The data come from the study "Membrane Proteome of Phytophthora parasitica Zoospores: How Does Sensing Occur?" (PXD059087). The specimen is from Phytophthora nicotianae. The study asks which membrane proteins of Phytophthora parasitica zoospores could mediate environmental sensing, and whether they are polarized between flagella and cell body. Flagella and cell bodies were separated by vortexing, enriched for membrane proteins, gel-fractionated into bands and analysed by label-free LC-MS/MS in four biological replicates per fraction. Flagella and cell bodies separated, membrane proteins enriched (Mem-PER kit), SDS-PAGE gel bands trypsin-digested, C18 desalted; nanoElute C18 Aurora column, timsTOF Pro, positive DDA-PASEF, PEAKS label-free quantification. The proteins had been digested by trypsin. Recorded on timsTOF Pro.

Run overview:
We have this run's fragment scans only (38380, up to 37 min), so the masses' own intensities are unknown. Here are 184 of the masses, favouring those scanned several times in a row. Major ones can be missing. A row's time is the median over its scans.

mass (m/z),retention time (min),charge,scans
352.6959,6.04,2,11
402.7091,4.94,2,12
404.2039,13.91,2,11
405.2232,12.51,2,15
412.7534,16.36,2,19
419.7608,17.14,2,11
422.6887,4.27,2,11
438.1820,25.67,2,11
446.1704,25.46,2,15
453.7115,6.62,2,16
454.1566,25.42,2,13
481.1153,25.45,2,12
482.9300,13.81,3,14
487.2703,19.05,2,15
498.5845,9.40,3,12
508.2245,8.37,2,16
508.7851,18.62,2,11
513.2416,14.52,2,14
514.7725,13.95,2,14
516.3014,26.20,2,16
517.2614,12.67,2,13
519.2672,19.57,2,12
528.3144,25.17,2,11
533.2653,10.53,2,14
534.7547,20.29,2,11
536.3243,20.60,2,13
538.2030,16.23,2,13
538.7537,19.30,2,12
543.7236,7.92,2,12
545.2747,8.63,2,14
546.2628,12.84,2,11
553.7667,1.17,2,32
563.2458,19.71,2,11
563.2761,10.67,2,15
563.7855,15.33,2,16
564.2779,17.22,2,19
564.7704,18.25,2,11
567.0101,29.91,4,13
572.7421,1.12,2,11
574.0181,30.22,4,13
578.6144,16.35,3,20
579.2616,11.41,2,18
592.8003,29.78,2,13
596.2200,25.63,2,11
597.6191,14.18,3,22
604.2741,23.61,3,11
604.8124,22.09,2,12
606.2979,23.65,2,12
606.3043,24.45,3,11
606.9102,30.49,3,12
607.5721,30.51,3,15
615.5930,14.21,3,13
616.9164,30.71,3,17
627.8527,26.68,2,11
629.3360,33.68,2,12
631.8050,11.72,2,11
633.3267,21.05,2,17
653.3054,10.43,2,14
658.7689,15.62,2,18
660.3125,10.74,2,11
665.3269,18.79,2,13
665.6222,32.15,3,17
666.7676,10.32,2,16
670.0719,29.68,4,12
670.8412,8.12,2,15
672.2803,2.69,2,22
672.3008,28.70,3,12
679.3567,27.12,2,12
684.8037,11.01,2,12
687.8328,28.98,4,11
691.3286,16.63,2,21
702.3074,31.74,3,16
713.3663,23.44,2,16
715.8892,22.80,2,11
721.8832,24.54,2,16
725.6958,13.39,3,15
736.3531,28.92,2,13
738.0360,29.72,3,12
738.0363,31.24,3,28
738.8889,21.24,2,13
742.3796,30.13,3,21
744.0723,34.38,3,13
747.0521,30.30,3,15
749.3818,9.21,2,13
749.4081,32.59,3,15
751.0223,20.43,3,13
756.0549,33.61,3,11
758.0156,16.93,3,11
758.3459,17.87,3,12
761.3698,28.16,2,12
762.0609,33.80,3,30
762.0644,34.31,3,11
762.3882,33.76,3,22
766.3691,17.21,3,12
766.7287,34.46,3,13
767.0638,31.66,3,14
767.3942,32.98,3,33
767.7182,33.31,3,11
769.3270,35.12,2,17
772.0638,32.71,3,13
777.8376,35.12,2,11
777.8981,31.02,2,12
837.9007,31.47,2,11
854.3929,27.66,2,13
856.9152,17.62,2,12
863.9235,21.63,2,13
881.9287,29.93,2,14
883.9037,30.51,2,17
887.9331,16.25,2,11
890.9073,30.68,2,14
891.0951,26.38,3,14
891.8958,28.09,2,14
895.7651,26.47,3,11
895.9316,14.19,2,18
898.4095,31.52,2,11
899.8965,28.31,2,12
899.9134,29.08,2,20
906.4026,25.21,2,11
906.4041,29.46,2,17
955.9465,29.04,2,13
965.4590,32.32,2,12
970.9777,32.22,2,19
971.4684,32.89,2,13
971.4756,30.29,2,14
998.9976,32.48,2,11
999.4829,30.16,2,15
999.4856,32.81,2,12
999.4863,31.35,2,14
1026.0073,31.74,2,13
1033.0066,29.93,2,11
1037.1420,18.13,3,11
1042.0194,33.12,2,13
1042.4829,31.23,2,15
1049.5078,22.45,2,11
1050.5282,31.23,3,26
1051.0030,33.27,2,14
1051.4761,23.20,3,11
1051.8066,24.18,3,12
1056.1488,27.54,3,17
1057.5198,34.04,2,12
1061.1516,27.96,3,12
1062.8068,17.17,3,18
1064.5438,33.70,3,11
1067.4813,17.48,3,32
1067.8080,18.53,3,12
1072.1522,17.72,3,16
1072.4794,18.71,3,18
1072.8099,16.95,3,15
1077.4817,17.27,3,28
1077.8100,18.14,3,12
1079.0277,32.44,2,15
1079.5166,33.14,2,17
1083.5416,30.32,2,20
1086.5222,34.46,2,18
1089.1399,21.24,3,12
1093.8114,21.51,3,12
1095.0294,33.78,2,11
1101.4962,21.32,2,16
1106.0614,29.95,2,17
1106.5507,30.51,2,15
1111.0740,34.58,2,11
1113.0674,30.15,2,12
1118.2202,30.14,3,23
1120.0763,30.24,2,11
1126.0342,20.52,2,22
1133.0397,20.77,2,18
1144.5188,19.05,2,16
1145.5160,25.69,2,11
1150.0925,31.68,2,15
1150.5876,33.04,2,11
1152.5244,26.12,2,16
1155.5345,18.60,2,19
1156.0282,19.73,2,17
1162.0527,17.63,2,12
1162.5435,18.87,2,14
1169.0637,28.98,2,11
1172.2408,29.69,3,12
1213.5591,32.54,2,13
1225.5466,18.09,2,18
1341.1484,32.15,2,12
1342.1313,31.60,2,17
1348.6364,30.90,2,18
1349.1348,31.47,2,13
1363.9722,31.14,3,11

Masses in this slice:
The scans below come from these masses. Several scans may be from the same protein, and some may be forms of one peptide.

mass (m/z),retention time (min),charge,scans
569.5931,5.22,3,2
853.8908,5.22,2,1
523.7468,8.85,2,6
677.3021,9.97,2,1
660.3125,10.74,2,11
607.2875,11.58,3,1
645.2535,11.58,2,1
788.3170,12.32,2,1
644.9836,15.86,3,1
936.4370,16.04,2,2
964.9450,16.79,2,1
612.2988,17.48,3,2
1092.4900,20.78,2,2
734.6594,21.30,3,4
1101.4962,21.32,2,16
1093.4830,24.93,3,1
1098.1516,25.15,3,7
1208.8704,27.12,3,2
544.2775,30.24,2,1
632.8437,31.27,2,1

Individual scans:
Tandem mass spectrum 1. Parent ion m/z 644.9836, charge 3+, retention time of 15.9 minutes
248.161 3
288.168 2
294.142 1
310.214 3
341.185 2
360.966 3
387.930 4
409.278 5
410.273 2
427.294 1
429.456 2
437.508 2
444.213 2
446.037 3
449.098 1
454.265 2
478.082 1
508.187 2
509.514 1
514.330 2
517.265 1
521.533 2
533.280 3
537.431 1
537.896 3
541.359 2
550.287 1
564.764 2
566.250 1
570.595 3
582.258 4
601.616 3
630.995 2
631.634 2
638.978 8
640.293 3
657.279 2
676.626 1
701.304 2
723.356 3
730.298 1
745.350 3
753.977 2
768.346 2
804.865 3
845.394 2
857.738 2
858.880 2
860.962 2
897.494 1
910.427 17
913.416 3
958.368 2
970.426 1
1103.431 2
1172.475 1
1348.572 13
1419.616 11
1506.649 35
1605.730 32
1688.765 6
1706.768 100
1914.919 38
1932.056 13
Assigned peaks: 248.161 y2, 1348.572 y13, 1419.616 y14, 1506.649 y15, 1605.730 y16, 1706.768 y17, 910.427 y18++, 427.294 b4, 514.330 b5, 701.304 y14-H2O++, 1688.765 y17-H2O, 310.214 b3-H2O, 409.278 b4-H2O, 638.978 parent-H2O+++
ID: LLTVSAADGSTHAC[+57.0215]VSDTK
How sure: probable

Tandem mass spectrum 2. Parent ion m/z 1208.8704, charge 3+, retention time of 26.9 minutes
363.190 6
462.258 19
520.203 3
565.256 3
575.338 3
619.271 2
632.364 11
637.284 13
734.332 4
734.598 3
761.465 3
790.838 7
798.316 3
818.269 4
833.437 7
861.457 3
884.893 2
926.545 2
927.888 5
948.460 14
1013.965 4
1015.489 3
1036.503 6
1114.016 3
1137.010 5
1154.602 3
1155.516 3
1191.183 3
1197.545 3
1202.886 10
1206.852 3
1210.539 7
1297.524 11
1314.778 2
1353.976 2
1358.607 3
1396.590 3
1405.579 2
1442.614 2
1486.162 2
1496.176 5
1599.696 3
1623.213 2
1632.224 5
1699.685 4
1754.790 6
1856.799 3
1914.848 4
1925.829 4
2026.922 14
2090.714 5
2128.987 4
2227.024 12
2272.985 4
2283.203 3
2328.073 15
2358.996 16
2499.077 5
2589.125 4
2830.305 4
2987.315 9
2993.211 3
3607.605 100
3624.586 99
Assigned peaks: 363.190 y3, 462.258 y4, 575.338 y5, 632.364 y6, 833.437 y8, 948.460 y9, 734.332 y14++, 1925.829 y19, 2026.922 y20, 1013.965 y20++, 2227.024 y22, 1114.016 y22++, 2328.073 y23, 637.284 b6, 1297.524 b13, 2358.996 b24, 2993.211 b30, 1155.516 y23-H2O++, 1486.162 y30-NH3++, 520.203 b5-H2O, 619.271 b6-H2O, 1202.886 parent-H2O+++, 3624.586 parent
ID: TYTDGVC[+57.0215]GSGEAVTTVTASQTANSC[+57.0215]ASDSNGIVDTK
How sure: probable

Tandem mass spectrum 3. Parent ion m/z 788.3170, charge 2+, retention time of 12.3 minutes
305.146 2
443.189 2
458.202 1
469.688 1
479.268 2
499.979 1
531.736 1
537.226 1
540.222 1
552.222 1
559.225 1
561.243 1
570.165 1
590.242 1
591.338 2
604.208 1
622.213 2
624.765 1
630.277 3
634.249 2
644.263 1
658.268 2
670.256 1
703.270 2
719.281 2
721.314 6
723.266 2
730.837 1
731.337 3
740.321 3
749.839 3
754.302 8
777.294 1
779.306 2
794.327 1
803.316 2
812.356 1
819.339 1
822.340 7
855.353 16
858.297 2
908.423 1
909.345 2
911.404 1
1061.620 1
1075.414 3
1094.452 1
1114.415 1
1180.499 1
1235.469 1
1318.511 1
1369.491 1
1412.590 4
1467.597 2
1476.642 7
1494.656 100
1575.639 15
Assigned peaks: 305.146 y3, 754.302 y7, 855.353 y8, 622.213 b6, 822.340 b8, 604.208 b6-H2O, 703.270 b7-H2O, 779.306 parent-H2O++
ID: SDASTC[+57.0215]VTSTTC[+57.0215]TGQ
How sure: probable

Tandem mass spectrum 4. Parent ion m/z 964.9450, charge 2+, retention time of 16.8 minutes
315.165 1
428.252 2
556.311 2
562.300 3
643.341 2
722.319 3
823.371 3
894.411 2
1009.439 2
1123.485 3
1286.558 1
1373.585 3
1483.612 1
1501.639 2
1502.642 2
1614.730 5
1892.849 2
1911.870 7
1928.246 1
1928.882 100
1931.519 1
Assigned peaks: 562.300 y6, 722.319 y7, 823.371 y8, 894.411 y9, 1009.439 y10, 1123.485 y11, 1286.558 y12, 1373.585 y13, 1501.639 y14, 1614.730 y15, 315.165 b4, 428.252 b5, 556.311 b6, 643.341 b7, 1483.612 y14-H2O, 1928.882 parent, 1502.642 y14 isotope
ID: GSAVIQSYNDATC[+57.0215]GTAGTR
How sure: secure

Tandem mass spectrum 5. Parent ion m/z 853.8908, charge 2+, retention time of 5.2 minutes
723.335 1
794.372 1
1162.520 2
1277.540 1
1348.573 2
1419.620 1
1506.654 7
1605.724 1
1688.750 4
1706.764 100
Against scan 1, this peptide measures about 226.16 Da lighter. The peaks in common include that scan's y13, y14, y15 and y16.
Assigned peaks: 1162.520 y11, 1277.540 y12, 1348.573 y13, 1419.620 y14, 1506.654 y15, 1605.724 y16, 1706.764 parent
ID: TVSAADGSTHAC[+57.0215]VSDTK
How sure: probable

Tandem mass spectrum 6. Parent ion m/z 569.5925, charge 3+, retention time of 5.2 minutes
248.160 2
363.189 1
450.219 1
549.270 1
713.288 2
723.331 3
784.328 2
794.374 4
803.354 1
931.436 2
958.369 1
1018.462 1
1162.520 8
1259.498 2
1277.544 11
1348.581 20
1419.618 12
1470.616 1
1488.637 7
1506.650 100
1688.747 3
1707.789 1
Same neutral mass as scan 5, at another charge and at about the same time. The peaks in common include scan 5's y11, y12, y13, y14 and y15.
Assigned peaks: 248.160 y2, 363.189 y3, 450.219 y4, 1018.462 y9, 1162.520 y11, 1277.544 y12, 1348.581 y13, 1419.618 y14, 1506.650 y15, 1488.637 y15-H2O
ID: TVSAADGSTHAC[+57.0215]VSDTK
How sure: secure

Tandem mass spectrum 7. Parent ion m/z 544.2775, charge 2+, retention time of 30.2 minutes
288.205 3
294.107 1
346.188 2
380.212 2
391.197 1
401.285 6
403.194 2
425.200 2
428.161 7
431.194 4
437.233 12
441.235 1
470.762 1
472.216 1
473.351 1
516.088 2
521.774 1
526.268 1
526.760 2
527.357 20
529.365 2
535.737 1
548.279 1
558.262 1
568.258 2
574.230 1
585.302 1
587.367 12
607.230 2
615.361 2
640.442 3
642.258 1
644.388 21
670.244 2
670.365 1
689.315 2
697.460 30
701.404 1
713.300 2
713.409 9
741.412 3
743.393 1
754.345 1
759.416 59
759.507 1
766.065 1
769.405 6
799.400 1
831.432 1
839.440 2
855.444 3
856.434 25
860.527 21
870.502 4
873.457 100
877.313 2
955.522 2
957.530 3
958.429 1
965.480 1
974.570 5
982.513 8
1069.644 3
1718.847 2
Assigned peaks: 288.205 y2, 401.285 y3, 587.367 y4, 644.388 y5, 759.416 y6, 380.212 y6++, 873.457 y7, 437.233 y7++, 856.434 y7-NH3, 670.244 b6-NH3, 472.216 int N[+0.9840]GWL
ID: DVNN[+0.9840]GWLIR
How sure: secure

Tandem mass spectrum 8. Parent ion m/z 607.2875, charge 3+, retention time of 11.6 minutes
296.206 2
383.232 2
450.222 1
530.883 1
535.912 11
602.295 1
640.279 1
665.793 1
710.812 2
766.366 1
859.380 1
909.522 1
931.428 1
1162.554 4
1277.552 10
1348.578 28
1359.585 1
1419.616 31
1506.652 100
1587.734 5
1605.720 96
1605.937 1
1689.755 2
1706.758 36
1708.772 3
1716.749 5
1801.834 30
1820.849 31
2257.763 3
Compared with scan 5, the neutral mass is about 113.07 Da heavier. Recurring here: scan 5's y12, y13, y14, y15 and y16.
Assigned peaks: 450.222 y4, 1277.552 y12, 1348.578 y13, 1419.616 y14, 1506.652 y15, 1605.720 y16, 535.912 y16+++, 1706.758 y17, 665.793 y13-H2O++, 1587.734 y16-H2O, 1689.755 y17-NH3, 383.232 b4-H2O
ID: LTVSAADGSTHAC[+57.0215]VSDTK
How sure: probable

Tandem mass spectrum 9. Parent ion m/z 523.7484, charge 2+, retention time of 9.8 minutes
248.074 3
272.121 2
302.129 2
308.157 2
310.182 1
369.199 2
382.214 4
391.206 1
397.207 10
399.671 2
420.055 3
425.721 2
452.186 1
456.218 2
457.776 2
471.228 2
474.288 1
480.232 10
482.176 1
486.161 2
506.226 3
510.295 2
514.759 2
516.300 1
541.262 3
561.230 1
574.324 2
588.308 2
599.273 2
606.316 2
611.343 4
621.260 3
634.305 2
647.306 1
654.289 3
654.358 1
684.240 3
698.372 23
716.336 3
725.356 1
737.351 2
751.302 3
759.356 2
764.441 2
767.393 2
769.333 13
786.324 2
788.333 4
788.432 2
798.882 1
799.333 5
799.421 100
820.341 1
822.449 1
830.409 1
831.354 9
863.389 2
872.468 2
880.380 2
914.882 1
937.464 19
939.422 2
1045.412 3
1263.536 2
Assigned peaks: 310.182 y2, 397.207 y3, 510.295 y4, 611.343 y5, 698.372 y6, 799.421 y7, 480.232 y8++, 248.074 b2, 391.206 y7-H2O++, 471.228 y8-H2O++
ID: SC[+57.0215]TSTLSYK
How sure: secure

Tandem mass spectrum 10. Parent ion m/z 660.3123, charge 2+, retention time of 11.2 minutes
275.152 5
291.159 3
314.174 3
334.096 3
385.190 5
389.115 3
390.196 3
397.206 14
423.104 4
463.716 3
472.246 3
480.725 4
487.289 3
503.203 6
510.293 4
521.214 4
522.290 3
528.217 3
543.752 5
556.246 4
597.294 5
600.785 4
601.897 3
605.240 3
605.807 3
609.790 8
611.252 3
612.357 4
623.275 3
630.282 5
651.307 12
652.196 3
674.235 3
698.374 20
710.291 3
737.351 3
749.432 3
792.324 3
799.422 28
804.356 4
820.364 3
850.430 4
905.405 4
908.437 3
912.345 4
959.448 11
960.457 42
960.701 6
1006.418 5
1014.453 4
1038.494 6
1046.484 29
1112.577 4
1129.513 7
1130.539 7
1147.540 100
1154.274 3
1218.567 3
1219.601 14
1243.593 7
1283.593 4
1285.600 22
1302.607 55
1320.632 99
Compared with scan 9, this peptide measures about 273.13 Da heavier. The peaks in common include scan 9's y3, y4, y6 and y7.
Assigned peaks: 397.206 y3, 510.293 y4, 698.374 y6, 799.422 y7, 959.448 y8, 1046.484 y9, 1147.540 y10, 1218.567 y11, 609.790 y11++, 1129.513 y10-H2O, 600.785 y11-H2O++, 792.324 b8-H2O, 905.405 b9-H2O, 651.307 parent-H2O++
ID: TATSC[+57.0215]TSTLSYK
How sure: secure

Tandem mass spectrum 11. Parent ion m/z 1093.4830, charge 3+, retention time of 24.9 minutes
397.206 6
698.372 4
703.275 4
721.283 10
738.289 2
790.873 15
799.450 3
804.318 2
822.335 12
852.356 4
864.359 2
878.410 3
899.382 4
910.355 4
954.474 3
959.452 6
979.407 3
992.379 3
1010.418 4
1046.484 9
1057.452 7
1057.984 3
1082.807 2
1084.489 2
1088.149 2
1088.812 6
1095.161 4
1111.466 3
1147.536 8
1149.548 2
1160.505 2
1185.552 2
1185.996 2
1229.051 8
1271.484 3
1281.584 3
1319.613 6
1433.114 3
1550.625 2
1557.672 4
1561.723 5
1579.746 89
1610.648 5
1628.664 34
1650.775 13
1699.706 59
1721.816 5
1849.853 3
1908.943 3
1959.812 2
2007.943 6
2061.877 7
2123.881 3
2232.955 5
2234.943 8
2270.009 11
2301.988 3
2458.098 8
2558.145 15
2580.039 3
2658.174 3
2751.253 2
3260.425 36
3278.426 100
Against scan 3, this peptide measures about 1702.81 Da heavier. Shared peaks include that scan's b8. Shifted by that mass: scan 3's y3 to 2007.943 (y19 here), y8 to 2558.145 (y24 here).
Assigned peaks: 397.206 y3, 698.372 y6, 959.452 y8, 1046.484 y9, 1147.536 y10, 1319.613 y12, 1579.746 y14, 1650.775 y15, 1721.816 y16, 1849.853 y17, 2007.943 y19, 1084.489 y20++, 1185.552 y22++, 1229.051 y23++, 2558.145 y24, 721.283 b7, 822.335 b8, 1010.418 b10, 1111.466 b11, 1271.484 b12, 1628.664 b16, 1699.706 b17, 1959.812 b19, 2232.955 b22, 1561.723 y14-H2O, 703.275 b7-H2O, 804.318 b8-H2O, 1610.648 b16-H2O, 2301.988 b23-H2O, 3278.426 parent
ID: SDASTC[+57.0215]VTSTTC[+57.0215]TGQAAPYTATSC[+57.0215]TSTLSYK
How sure: secure

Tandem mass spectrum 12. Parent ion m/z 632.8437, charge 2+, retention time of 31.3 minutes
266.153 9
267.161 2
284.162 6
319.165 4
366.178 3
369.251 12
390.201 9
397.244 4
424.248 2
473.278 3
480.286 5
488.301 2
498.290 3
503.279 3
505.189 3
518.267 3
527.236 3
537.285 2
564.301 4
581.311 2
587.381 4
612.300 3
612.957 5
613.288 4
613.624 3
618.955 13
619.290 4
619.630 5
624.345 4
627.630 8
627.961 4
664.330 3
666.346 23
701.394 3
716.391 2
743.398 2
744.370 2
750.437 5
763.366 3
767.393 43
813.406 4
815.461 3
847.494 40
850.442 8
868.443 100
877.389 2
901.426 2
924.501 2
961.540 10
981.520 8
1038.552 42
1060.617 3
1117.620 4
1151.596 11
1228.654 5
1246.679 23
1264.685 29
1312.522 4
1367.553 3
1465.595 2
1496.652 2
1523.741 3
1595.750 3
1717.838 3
Assigned peaks: 319.165 y3, 390.201 y4, 503.279 y5, 666.346 y6, 767.393 y7, 868.443 y8, 981.520 y9, 1151.596 y11, 284.162 b3, 397.244 b4, 498.290 b5, 850.442 y8-H2O, 266.153 b3-H2O, 480.286 b5-H2O, 369.251 a4, 1264.685 parent
ID: LT[-18.0106]SITTYLADGK
How sure: uncertain
Other possibilities: LTS[-18.0106]ITTYLADGK [outside chance]
The doubt is over which residue is modified.

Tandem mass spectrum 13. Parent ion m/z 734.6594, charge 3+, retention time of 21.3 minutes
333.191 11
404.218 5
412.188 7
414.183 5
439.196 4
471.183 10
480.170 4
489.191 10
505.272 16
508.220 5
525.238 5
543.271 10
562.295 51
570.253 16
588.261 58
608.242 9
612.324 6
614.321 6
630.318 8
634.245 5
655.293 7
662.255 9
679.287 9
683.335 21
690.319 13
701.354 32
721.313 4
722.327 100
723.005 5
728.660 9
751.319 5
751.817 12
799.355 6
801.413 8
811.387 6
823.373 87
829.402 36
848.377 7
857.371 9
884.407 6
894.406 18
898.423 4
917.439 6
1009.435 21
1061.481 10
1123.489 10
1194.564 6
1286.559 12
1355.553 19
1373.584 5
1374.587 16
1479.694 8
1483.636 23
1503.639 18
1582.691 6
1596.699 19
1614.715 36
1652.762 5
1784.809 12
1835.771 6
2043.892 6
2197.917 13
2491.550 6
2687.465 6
Compared with scan 4, the neutral mass is about 273.08 Da heavier. The peaks in common include that scan's y7, y8, y9, y10, y11, y12, y13 and y15. Shifted by that mass: that scan's b6 to 829.402 (b9 here).
Assigned peaks: 333.191 y3, 404.218 y4, 505.272 y5, 562.295 y6, 722.327 y7, 823.373 y8, 412.188 y8++, 894.406 y9, 1009.435 y10, 1123.489 y11, 1286.559 y12, 1373.584 y13, 751.319 y14++, 1614.715 y15, 1784.809 y17, 2043.892 y20, 489.191 b6, 588.261 b7, 701.354 b8, 829.402 b9, 439.196 y9-NH3++, 1355.553 y13-H2O, 1483.636 y14-H2O, 1596.699 y15-H2O, 799.355 y15-NH3++, 848.377 y16-H2O++, 884.407 y17-NH3++, 471.183 b6-H2O, 570.253 b7-H2O, 683.335 b8-H2O, 811.387 b9-H2O, 898.423 b10-H2O, 1061.481 b11-H2O, 801.413 a9, 728.660 parent-H2O+++, 480.170 int SYND
ID: SADGSAVIQSYNDATC[+57.0215]GTAGTR
How sure: secure

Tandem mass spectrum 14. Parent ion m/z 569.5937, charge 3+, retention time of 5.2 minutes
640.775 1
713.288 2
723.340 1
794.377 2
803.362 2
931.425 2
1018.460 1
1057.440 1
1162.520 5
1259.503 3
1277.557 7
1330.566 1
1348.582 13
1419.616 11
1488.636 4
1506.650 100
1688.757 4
The same precursor as scan 6 and at about the same time. The peaks in common include scan 6's y9, y11, y13, y14 and y15.
Assigned peaks: 1018.460 y9, 1162.520 y11, 1348.582 y13, 1419.616 y14, 1506.650 y15, 803.362 y16++, 1330.566 y13-H2O, 1488.636 y15-H2O
ID: TVSAADGSTHAC[+57.0215]VSDTK
How sure: probable

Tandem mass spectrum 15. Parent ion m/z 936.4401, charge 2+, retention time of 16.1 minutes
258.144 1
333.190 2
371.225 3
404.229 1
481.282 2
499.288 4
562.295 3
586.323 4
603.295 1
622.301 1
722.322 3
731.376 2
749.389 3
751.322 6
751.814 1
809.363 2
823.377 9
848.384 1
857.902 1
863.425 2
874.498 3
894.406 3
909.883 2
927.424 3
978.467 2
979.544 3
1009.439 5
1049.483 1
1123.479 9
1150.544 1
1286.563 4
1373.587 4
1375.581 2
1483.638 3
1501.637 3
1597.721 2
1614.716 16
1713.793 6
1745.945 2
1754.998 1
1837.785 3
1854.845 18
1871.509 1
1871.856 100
Relative to scan 4, this peptide measures about 57.01 Da lighter. The peaks in common include scan 4's y8, y9, y10, y11, y12, y13, y14 and y15. Moved by the same mass: scan 4's b7 to 586.323 (b6 here).
Assigned peaks: 333.190 y3, 404.229 y4, 562.295 y6, 722.322 y7, 823.377 y8, 894.406 y9, 1009.439 y10, 1123.479 y11, 1286.563 y12, 1373.587 y13, 1501.637 y14, 751.322 y14++, 1614.716 y15, 1713.793 y16, 258.144 b3, 371.225 b4, 499.288 b5, 586.323 b6, 749.389 b7, 863.425 b8, 978.467 b9, 1049.483 b10, 1150.544 b11, 1483.638 y14-H2O, 1597.721 y15-NH3, 848.384 y16-H2O++, 481.282 b5-H2O, 731.376 b7-H2O, 927.424 parent-H2O++, 1871.856 parent
ID: SAVIQSYNDATC[+57.0215]GTAGTR
How sure: secure

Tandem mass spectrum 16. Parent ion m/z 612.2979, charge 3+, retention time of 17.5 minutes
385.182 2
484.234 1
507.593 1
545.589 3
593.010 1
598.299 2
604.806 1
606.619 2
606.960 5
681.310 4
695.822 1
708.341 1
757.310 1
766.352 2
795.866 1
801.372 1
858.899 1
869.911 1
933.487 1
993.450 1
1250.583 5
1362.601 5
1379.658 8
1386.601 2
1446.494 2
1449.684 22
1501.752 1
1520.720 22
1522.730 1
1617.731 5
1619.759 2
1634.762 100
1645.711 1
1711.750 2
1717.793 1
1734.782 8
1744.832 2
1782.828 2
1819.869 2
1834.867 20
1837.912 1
Assigned peaks: 993.450 y8, 1250.583 y11, 1449.684 y13, 1520.720 y14, 1634.762 y15, 545.589 y15+++, 681.310 y12-NH3++, 1617.731 y15-NH3, 858.899 y16-NH3++, 606.619 parent-NH3+++, 385.182 int NAAQ
ID: TVNAAQGTVHVC[+57.0215]FSDTK
How sure: favoured

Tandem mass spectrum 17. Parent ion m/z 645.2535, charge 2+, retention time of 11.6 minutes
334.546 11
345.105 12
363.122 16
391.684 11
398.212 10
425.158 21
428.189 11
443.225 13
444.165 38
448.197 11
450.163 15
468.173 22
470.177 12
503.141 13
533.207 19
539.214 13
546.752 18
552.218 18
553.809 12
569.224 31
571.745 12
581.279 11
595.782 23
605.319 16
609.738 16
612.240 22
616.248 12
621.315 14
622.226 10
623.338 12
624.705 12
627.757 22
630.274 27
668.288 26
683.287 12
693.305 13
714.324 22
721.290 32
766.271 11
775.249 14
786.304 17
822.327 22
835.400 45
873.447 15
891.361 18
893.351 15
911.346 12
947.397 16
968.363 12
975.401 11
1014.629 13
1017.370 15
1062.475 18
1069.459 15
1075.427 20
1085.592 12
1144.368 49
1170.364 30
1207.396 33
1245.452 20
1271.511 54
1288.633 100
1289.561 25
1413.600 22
Assigned peaks: 468.173 y4, 569.224 y5, 668.288 y6, 622.226 b6, 721.290 b7, 822.327 b8, 450.163 y4-H2O, 911.346 y8-H2O, 444.165 b5-H2O, 891.361 b9-H2O
ID: SDASTC[+57.0215]VTSTTC[+57.0215]
How sure: uncertain

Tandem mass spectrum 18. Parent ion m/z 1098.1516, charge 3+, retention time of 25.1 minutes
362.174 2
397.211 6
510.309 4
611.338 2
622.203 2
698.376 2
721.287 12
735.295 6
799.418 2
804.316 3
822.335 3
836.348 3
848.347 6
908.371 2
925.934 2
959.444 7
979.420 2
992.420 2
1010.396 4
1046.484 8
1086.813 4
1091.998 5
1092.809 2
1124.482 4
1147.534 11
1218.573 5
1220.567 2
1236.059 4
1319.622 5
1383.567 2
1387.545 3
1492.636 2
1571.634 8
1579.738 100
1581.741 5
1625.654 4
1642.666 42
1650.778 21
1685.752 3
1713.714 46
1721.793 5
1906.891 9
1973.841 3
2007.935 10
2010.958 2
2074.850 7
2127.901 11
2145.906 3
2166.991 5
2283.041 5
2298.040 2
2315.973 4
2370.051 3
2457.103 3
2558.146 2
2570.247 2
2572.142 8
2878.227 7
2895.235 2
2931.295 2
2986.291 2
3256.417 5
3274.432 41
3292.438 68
Against scan 11, this peptide measures about 14.01 Da heavier. Recurring here: scan 11's y8, y9, y10, y12, y14, y15, y16 and y19. Shifted by that mass, divided by the ion's charge: that scan's b16 to 1642.666, b17 to 1713.714, b19 to 1973.841, y23++ to 1236.059, y24 to 2572.142.
Assigned peaks: 397.211 y3, 611.338 y5, 698.376 y6, 799.418 y7, 959.444 y8, 1046.484 y9, 1147.534 y10, 1218.573 y11, 1319.622 y12, 1579.738 y14, 1650.778 y15, 1721.793 y16, 1906.891 y18, 2007.935 y19, 2283.041 y21, 1236.059 y23++, 2572.142 y24, 622.203 b6, 721.287 b7, 822.335 b8, 1010.396 b10, 1571.634 b15, 1642.666 b16, 1713.714 b17, 1973.841 b19, 2074.850 b20, 2145.906 b21, 804.316 b8-H2O, 1625.654 b16-NH3, 2127.901 b21-H2O, 2315.973 b23-H2O, 2878.227 b28-H2O, 3292.438 parent, 362.174 int PYT
ID: SDASTC[+57.0215]VTSTTC[+71.0371]TGQAAPYTATSC[+57.0215]TSTLSYK
How sure: favoured

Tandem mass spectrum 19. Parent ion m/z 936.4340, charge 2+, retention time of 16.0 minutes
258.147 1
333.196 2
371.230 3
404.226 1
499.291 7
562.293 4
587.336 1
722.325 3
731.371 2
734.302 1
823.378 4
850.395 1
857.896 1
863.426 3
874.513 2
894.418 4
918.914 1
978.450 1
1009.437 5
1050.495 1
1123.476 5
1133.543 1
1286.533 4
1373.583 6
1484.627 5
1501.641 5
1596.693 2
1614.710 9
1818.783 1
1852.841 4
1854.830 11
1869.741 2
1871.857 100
Same precursor as scan 15 and at about the same time. Shared peaks include scan 15's y7, y8, y9, y10, y11, y13, y14 and y15.
Assigned peaks: 404.226 y4, 562.293 y6, 722.325 y7, 823.378 y8, 894.418 y9, 1009.437 y10, 1123.476 y11, 1286.533 y12, 1373.583 y13, 1501.641 y14, 1614.710 y15, 258.147 b3, 371.230 b4, 499.291 b5, 863.426 b8, 978.450 b9, 1596.693 b16, 1484.627 y14-NH3, 731.371 b7-H2O, 1871.857 parent
ID: SAVIQSYNDATC[+57.0215]GTAGTR
How sure: secure

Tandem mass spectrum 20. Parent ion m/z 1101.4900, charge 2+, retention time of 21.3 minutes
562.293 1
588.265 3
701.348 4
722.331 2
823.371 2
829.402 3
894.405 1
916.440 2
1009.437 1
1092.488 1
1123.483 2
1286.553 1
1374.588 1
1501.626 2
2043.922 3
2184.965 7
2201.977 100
Same neutral mass as scan 13, in a different charge state and at about the same time. The peaks in common include that scan's y6, y7, y8, y9, y10, y11, y12 and y20.
Assigned peaks: 562.293 y6, 722.331 y7, 823.371 y8, 894.405 y9, 1009.437 y10, 1123.483 y11, 1286.553 y12, 1501.626 y14, 2043.922 y20, 588.265 b7, 701.348 b8, 829.402 b9, 916.440 b10, 1092.488 parent-H2O++, 2201.977 parent
ID: SADGSAVIQSYNDATC[+57.0215]GTAGTR
How sure: secure

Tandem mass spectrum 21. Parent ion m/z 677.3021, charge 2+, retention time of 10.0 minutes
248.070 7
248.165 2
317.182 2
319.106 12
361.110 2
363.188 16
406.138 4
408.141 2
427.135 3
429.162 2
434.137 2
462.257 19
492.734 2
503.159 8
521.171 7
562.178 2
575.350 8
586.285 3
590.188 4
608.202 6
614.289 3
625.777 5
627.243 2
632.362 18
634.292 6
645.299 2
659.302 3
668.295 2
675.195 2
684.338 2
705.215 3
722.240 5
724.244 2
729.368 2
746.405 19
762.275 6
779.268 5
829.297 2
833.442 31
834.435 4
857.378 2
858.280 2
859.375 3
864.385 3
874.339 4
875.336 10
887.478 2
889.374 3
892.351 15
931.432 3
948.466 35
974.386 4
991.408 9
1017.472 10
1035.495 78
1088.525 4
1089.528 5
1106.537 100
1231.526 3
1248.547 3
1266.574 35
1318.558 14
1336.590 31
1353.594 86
Relative to scan 2, this peptide measures about 2271.00 Da lighter. Recurring here: that scan's y3, y4, y5, y6, y8 and y9.
Assigned peaks: 248.165 y2, 363.188 y3, 462.257 y4, 575.350 y5, 632.362 y6, 746.405 y7, 833.442 y8, 948.466 y9, 1035.495 y10, 1106.537 y11, 1266.574 y12, 248.070 b2, 319.106 b3, 406.138 b4, 521.171 b5, 608.202 b6, 722.240 b7, 779.268 b8, 892.351 b9, 991.408 b10, 729.368 y7-NH3, 931.432 y9-NH3, 1017.472 y10-H2O, 1088.525 y11-H2O, 1248.547 y12-H2O, 503.159 b5-H2O, 590.188 b6-H2O, 705.215 b7-NH3, 874.339 b9-H2O, 875.336 b9-NH3, 974.386 b10-NH3, 668.295 parent-H2O++, 1353.594 parent, 434.137 int C[+57.0215]ASD, 1089.528 y11-H2O isotope
ID: SC[+57.0215]ASDSNGIVDTK
How sure: secure

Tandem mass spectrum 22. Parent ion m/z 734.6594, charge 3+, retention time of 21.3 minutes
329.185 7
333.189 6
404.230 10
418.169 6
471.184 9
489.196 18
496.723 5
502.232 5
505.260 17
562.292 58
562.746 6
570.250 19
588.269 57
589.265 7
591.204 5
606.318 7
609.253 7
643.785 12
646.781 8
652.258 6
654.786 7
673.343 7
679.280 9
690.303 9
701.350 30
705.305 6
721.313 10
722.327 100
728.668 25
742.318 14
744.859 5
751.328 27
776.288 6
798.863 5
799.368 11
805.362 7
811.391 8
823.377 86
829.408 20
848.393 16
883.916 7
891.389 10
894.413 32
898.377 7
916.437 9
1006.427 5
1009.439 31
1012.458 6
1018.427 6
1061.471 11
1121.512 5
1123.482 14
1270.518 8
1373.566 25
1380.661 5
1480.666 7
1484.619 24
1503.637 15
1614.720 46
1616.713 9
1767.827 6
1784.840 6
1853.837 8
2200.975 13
The same precursor as scan 13 and at about the same time. Shared peaks include scan 13's y8, y9, y10, y11, y13, y14++, y15 and y17.
Assigned peaks: 333.189 y3, 404.230 y4, 562.292 y6, 722.327 y7, 823.377 y8, 894.413 y9, 1009.439 y10, 1123.482 y11, 643.785 y12++, 1373.566 y13, 751.328 y14++, 1614.720 y15, 1784.840 y17, 489.196 b6, 588.269 b7, 701.350 b8, 829.408 b9, 916.437 b10, 1480.666 b15, 705.305 y7-NH3, 805.362 y8-H2O, 1484.619 y14-NH3, 742.318 y14-H2O++, 798.863 y15-H2O++, 848.393 y16-H2O++, 1767.827 y17-NH3, 883.916 y17-H2O++, 1853.837 y18-H2O, 471.184 b6-H2O, 570.250 b7-H2O, 811.391 b9-H2O, 728.668 parent-H2O+++, 329.185 int IQS
ID: SADGSAVIQSYNDATC[+57.0215]GTAGTR
How sure: secure

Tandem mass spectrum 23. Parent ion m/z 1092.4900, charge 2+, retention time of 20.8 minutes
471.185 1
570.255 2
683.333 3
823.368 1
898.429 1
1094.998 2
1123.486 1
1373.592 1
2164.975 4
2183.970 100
Assigned peaks: 823.368 y8, 1123.486 y11, 1373.592 y13, 471.185 b6, 570.255 b7, 683.333 b8, 898.429 b10, 2183.970 parent
ID: SAD[-18.0106]GSAVIQSYNDATC[+57.0215]GTAGTR
How sure: outside chance
Other possibilities: S[-18.0106]ADGSAVIQSYNDATC[+57.0215]GTAGTR [outside chance]; SADGS[-18.0106]AVIQSYNDATC[+57.0215]GTAGTR [outside chance]
The doubt is over which residue is modified.

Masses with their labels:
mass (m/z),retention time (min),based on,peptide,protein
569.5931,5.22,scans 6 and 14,TVSAADGSTHAC[+57.0215]VSDTK,a variant or close relative of Uncharacterized protein (A0A0W8CW84)
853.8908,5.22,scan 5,TVSAADGSTHAC[+57.0215]VSDTK,a variant or close relative of Uncharacterized protein (A0A0W8CW84)
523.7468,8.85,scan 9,SC[+57.0215]TSTLSYK,a variant or close relative of Uncharacterized protein (A0A0W8CW84)
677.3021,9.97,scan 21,SC[+57.0215]ASDSNGIVDTK,a variant or close relative of Uncharacterized protein (A0A0W8CW84)
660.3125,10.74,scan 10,TATSC[+57.0215]TSTLSYK,a variant or close relative of Uncharacterized protein (A0A0W8CW84)
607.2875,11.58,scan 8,LTVSAADGSTHAC[+57.0215]VSDTK,a variant or close relative of Uncharacterized protein (A0A0W8CW84)
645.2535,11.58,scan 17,SDASTC[+57.0215]VTSTTC[+57.0215] (only a guess),"a variant or close relative of Uncharacterized protein (A0A0W8CW84), if the peptide is right"
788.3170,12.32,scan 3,SDASTC[+57.0215]VTSTTC[+57.0215]TGQ,a variant or close relative of Uncharacterized protein (A0A0W8CW84)
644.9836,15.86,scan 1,LLTVSAADGSTHAC[+57.0215]VSDTK,a variant or close relative of Uncharacterized protein (A0A0W8CW84)
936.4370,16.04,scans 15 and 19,SAVIQSYNDATC[+57.0215]GTAGTR,a variant or close relative of Uncharacterized protein (A0A0W8CW84)
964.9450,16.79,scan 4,GSAVIQSYNDATC[+57.0215]GTAGTR,a variant or close relative of Uncharacterized protein (A0A0W8CW84)
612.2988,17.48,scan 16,TVNAAQGTVHVC[+57.0215]FSDTK (uncertain),"a variant or close relative of Uncharacterized protein (A0A0W8CW84), if the peptide is right"
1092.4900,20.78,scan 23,SAD[-18.0106]GSAVIQSYNDATC[+57.0215]GTAGTR (only a guess),"a variant or close relative of Uncharacterized protein (A0A0W8CW84), if the peptide is right"
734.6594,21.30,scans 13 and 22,SADGSAVIQSYNDATC[+57.0215]GTAGTR,a variant or close relative of Uncharacterized protein (A0A0W8CW84)
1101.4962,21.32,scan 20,SADGSAVIQSYNDATC[+57.0215]GTAGTR,a variant or close relative of Uncharacterized protein (A0A0W8CW84)
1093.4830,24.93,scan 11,SDASTC[+57.0215]VTSTTC[+57.0215]TGQAAPYTATSC[+57.0215]TSTLSYK,a variant or close relative of Uncharacterized protein (A0A0W8CW84)
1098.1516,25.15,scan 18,SDASTC[+57.0215]VTSTTC[+71.0371]TGQAAPYTATSC[+57.0215]TSTLSYK (uncertain),"a variant or close relative of Uncharacterized protein (A0A0W8CW84), if the peptide is right"
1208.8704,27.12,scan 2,TYTDGVC[+57.0215]GSGEAVTTVTASQTANSC[+57.0215]ASDSNGIVDTK,a variant or close relative of Uncharacterized protein (A0A0W8CW84)
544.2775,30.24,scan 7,DVNN[+0.9840]GWLIR,cob
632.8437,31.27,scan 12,LT[-18.0106]SITTYLADGK (site uncertain),a variant or close relative of Uncharacterized protein (A0A0W8CW84)

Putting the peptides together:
- Scans 1, 2, 3, 4, 5, 6, 8, 9, 10, 11, 12, 13, 14, 15, 19, 20, 21 and 22: 13 peptides of Uncharacterized protein (AM587_10004340, A0A0W8CW84) or of its close relatives. Scans 16, 17, 18 and 23 may belong here too.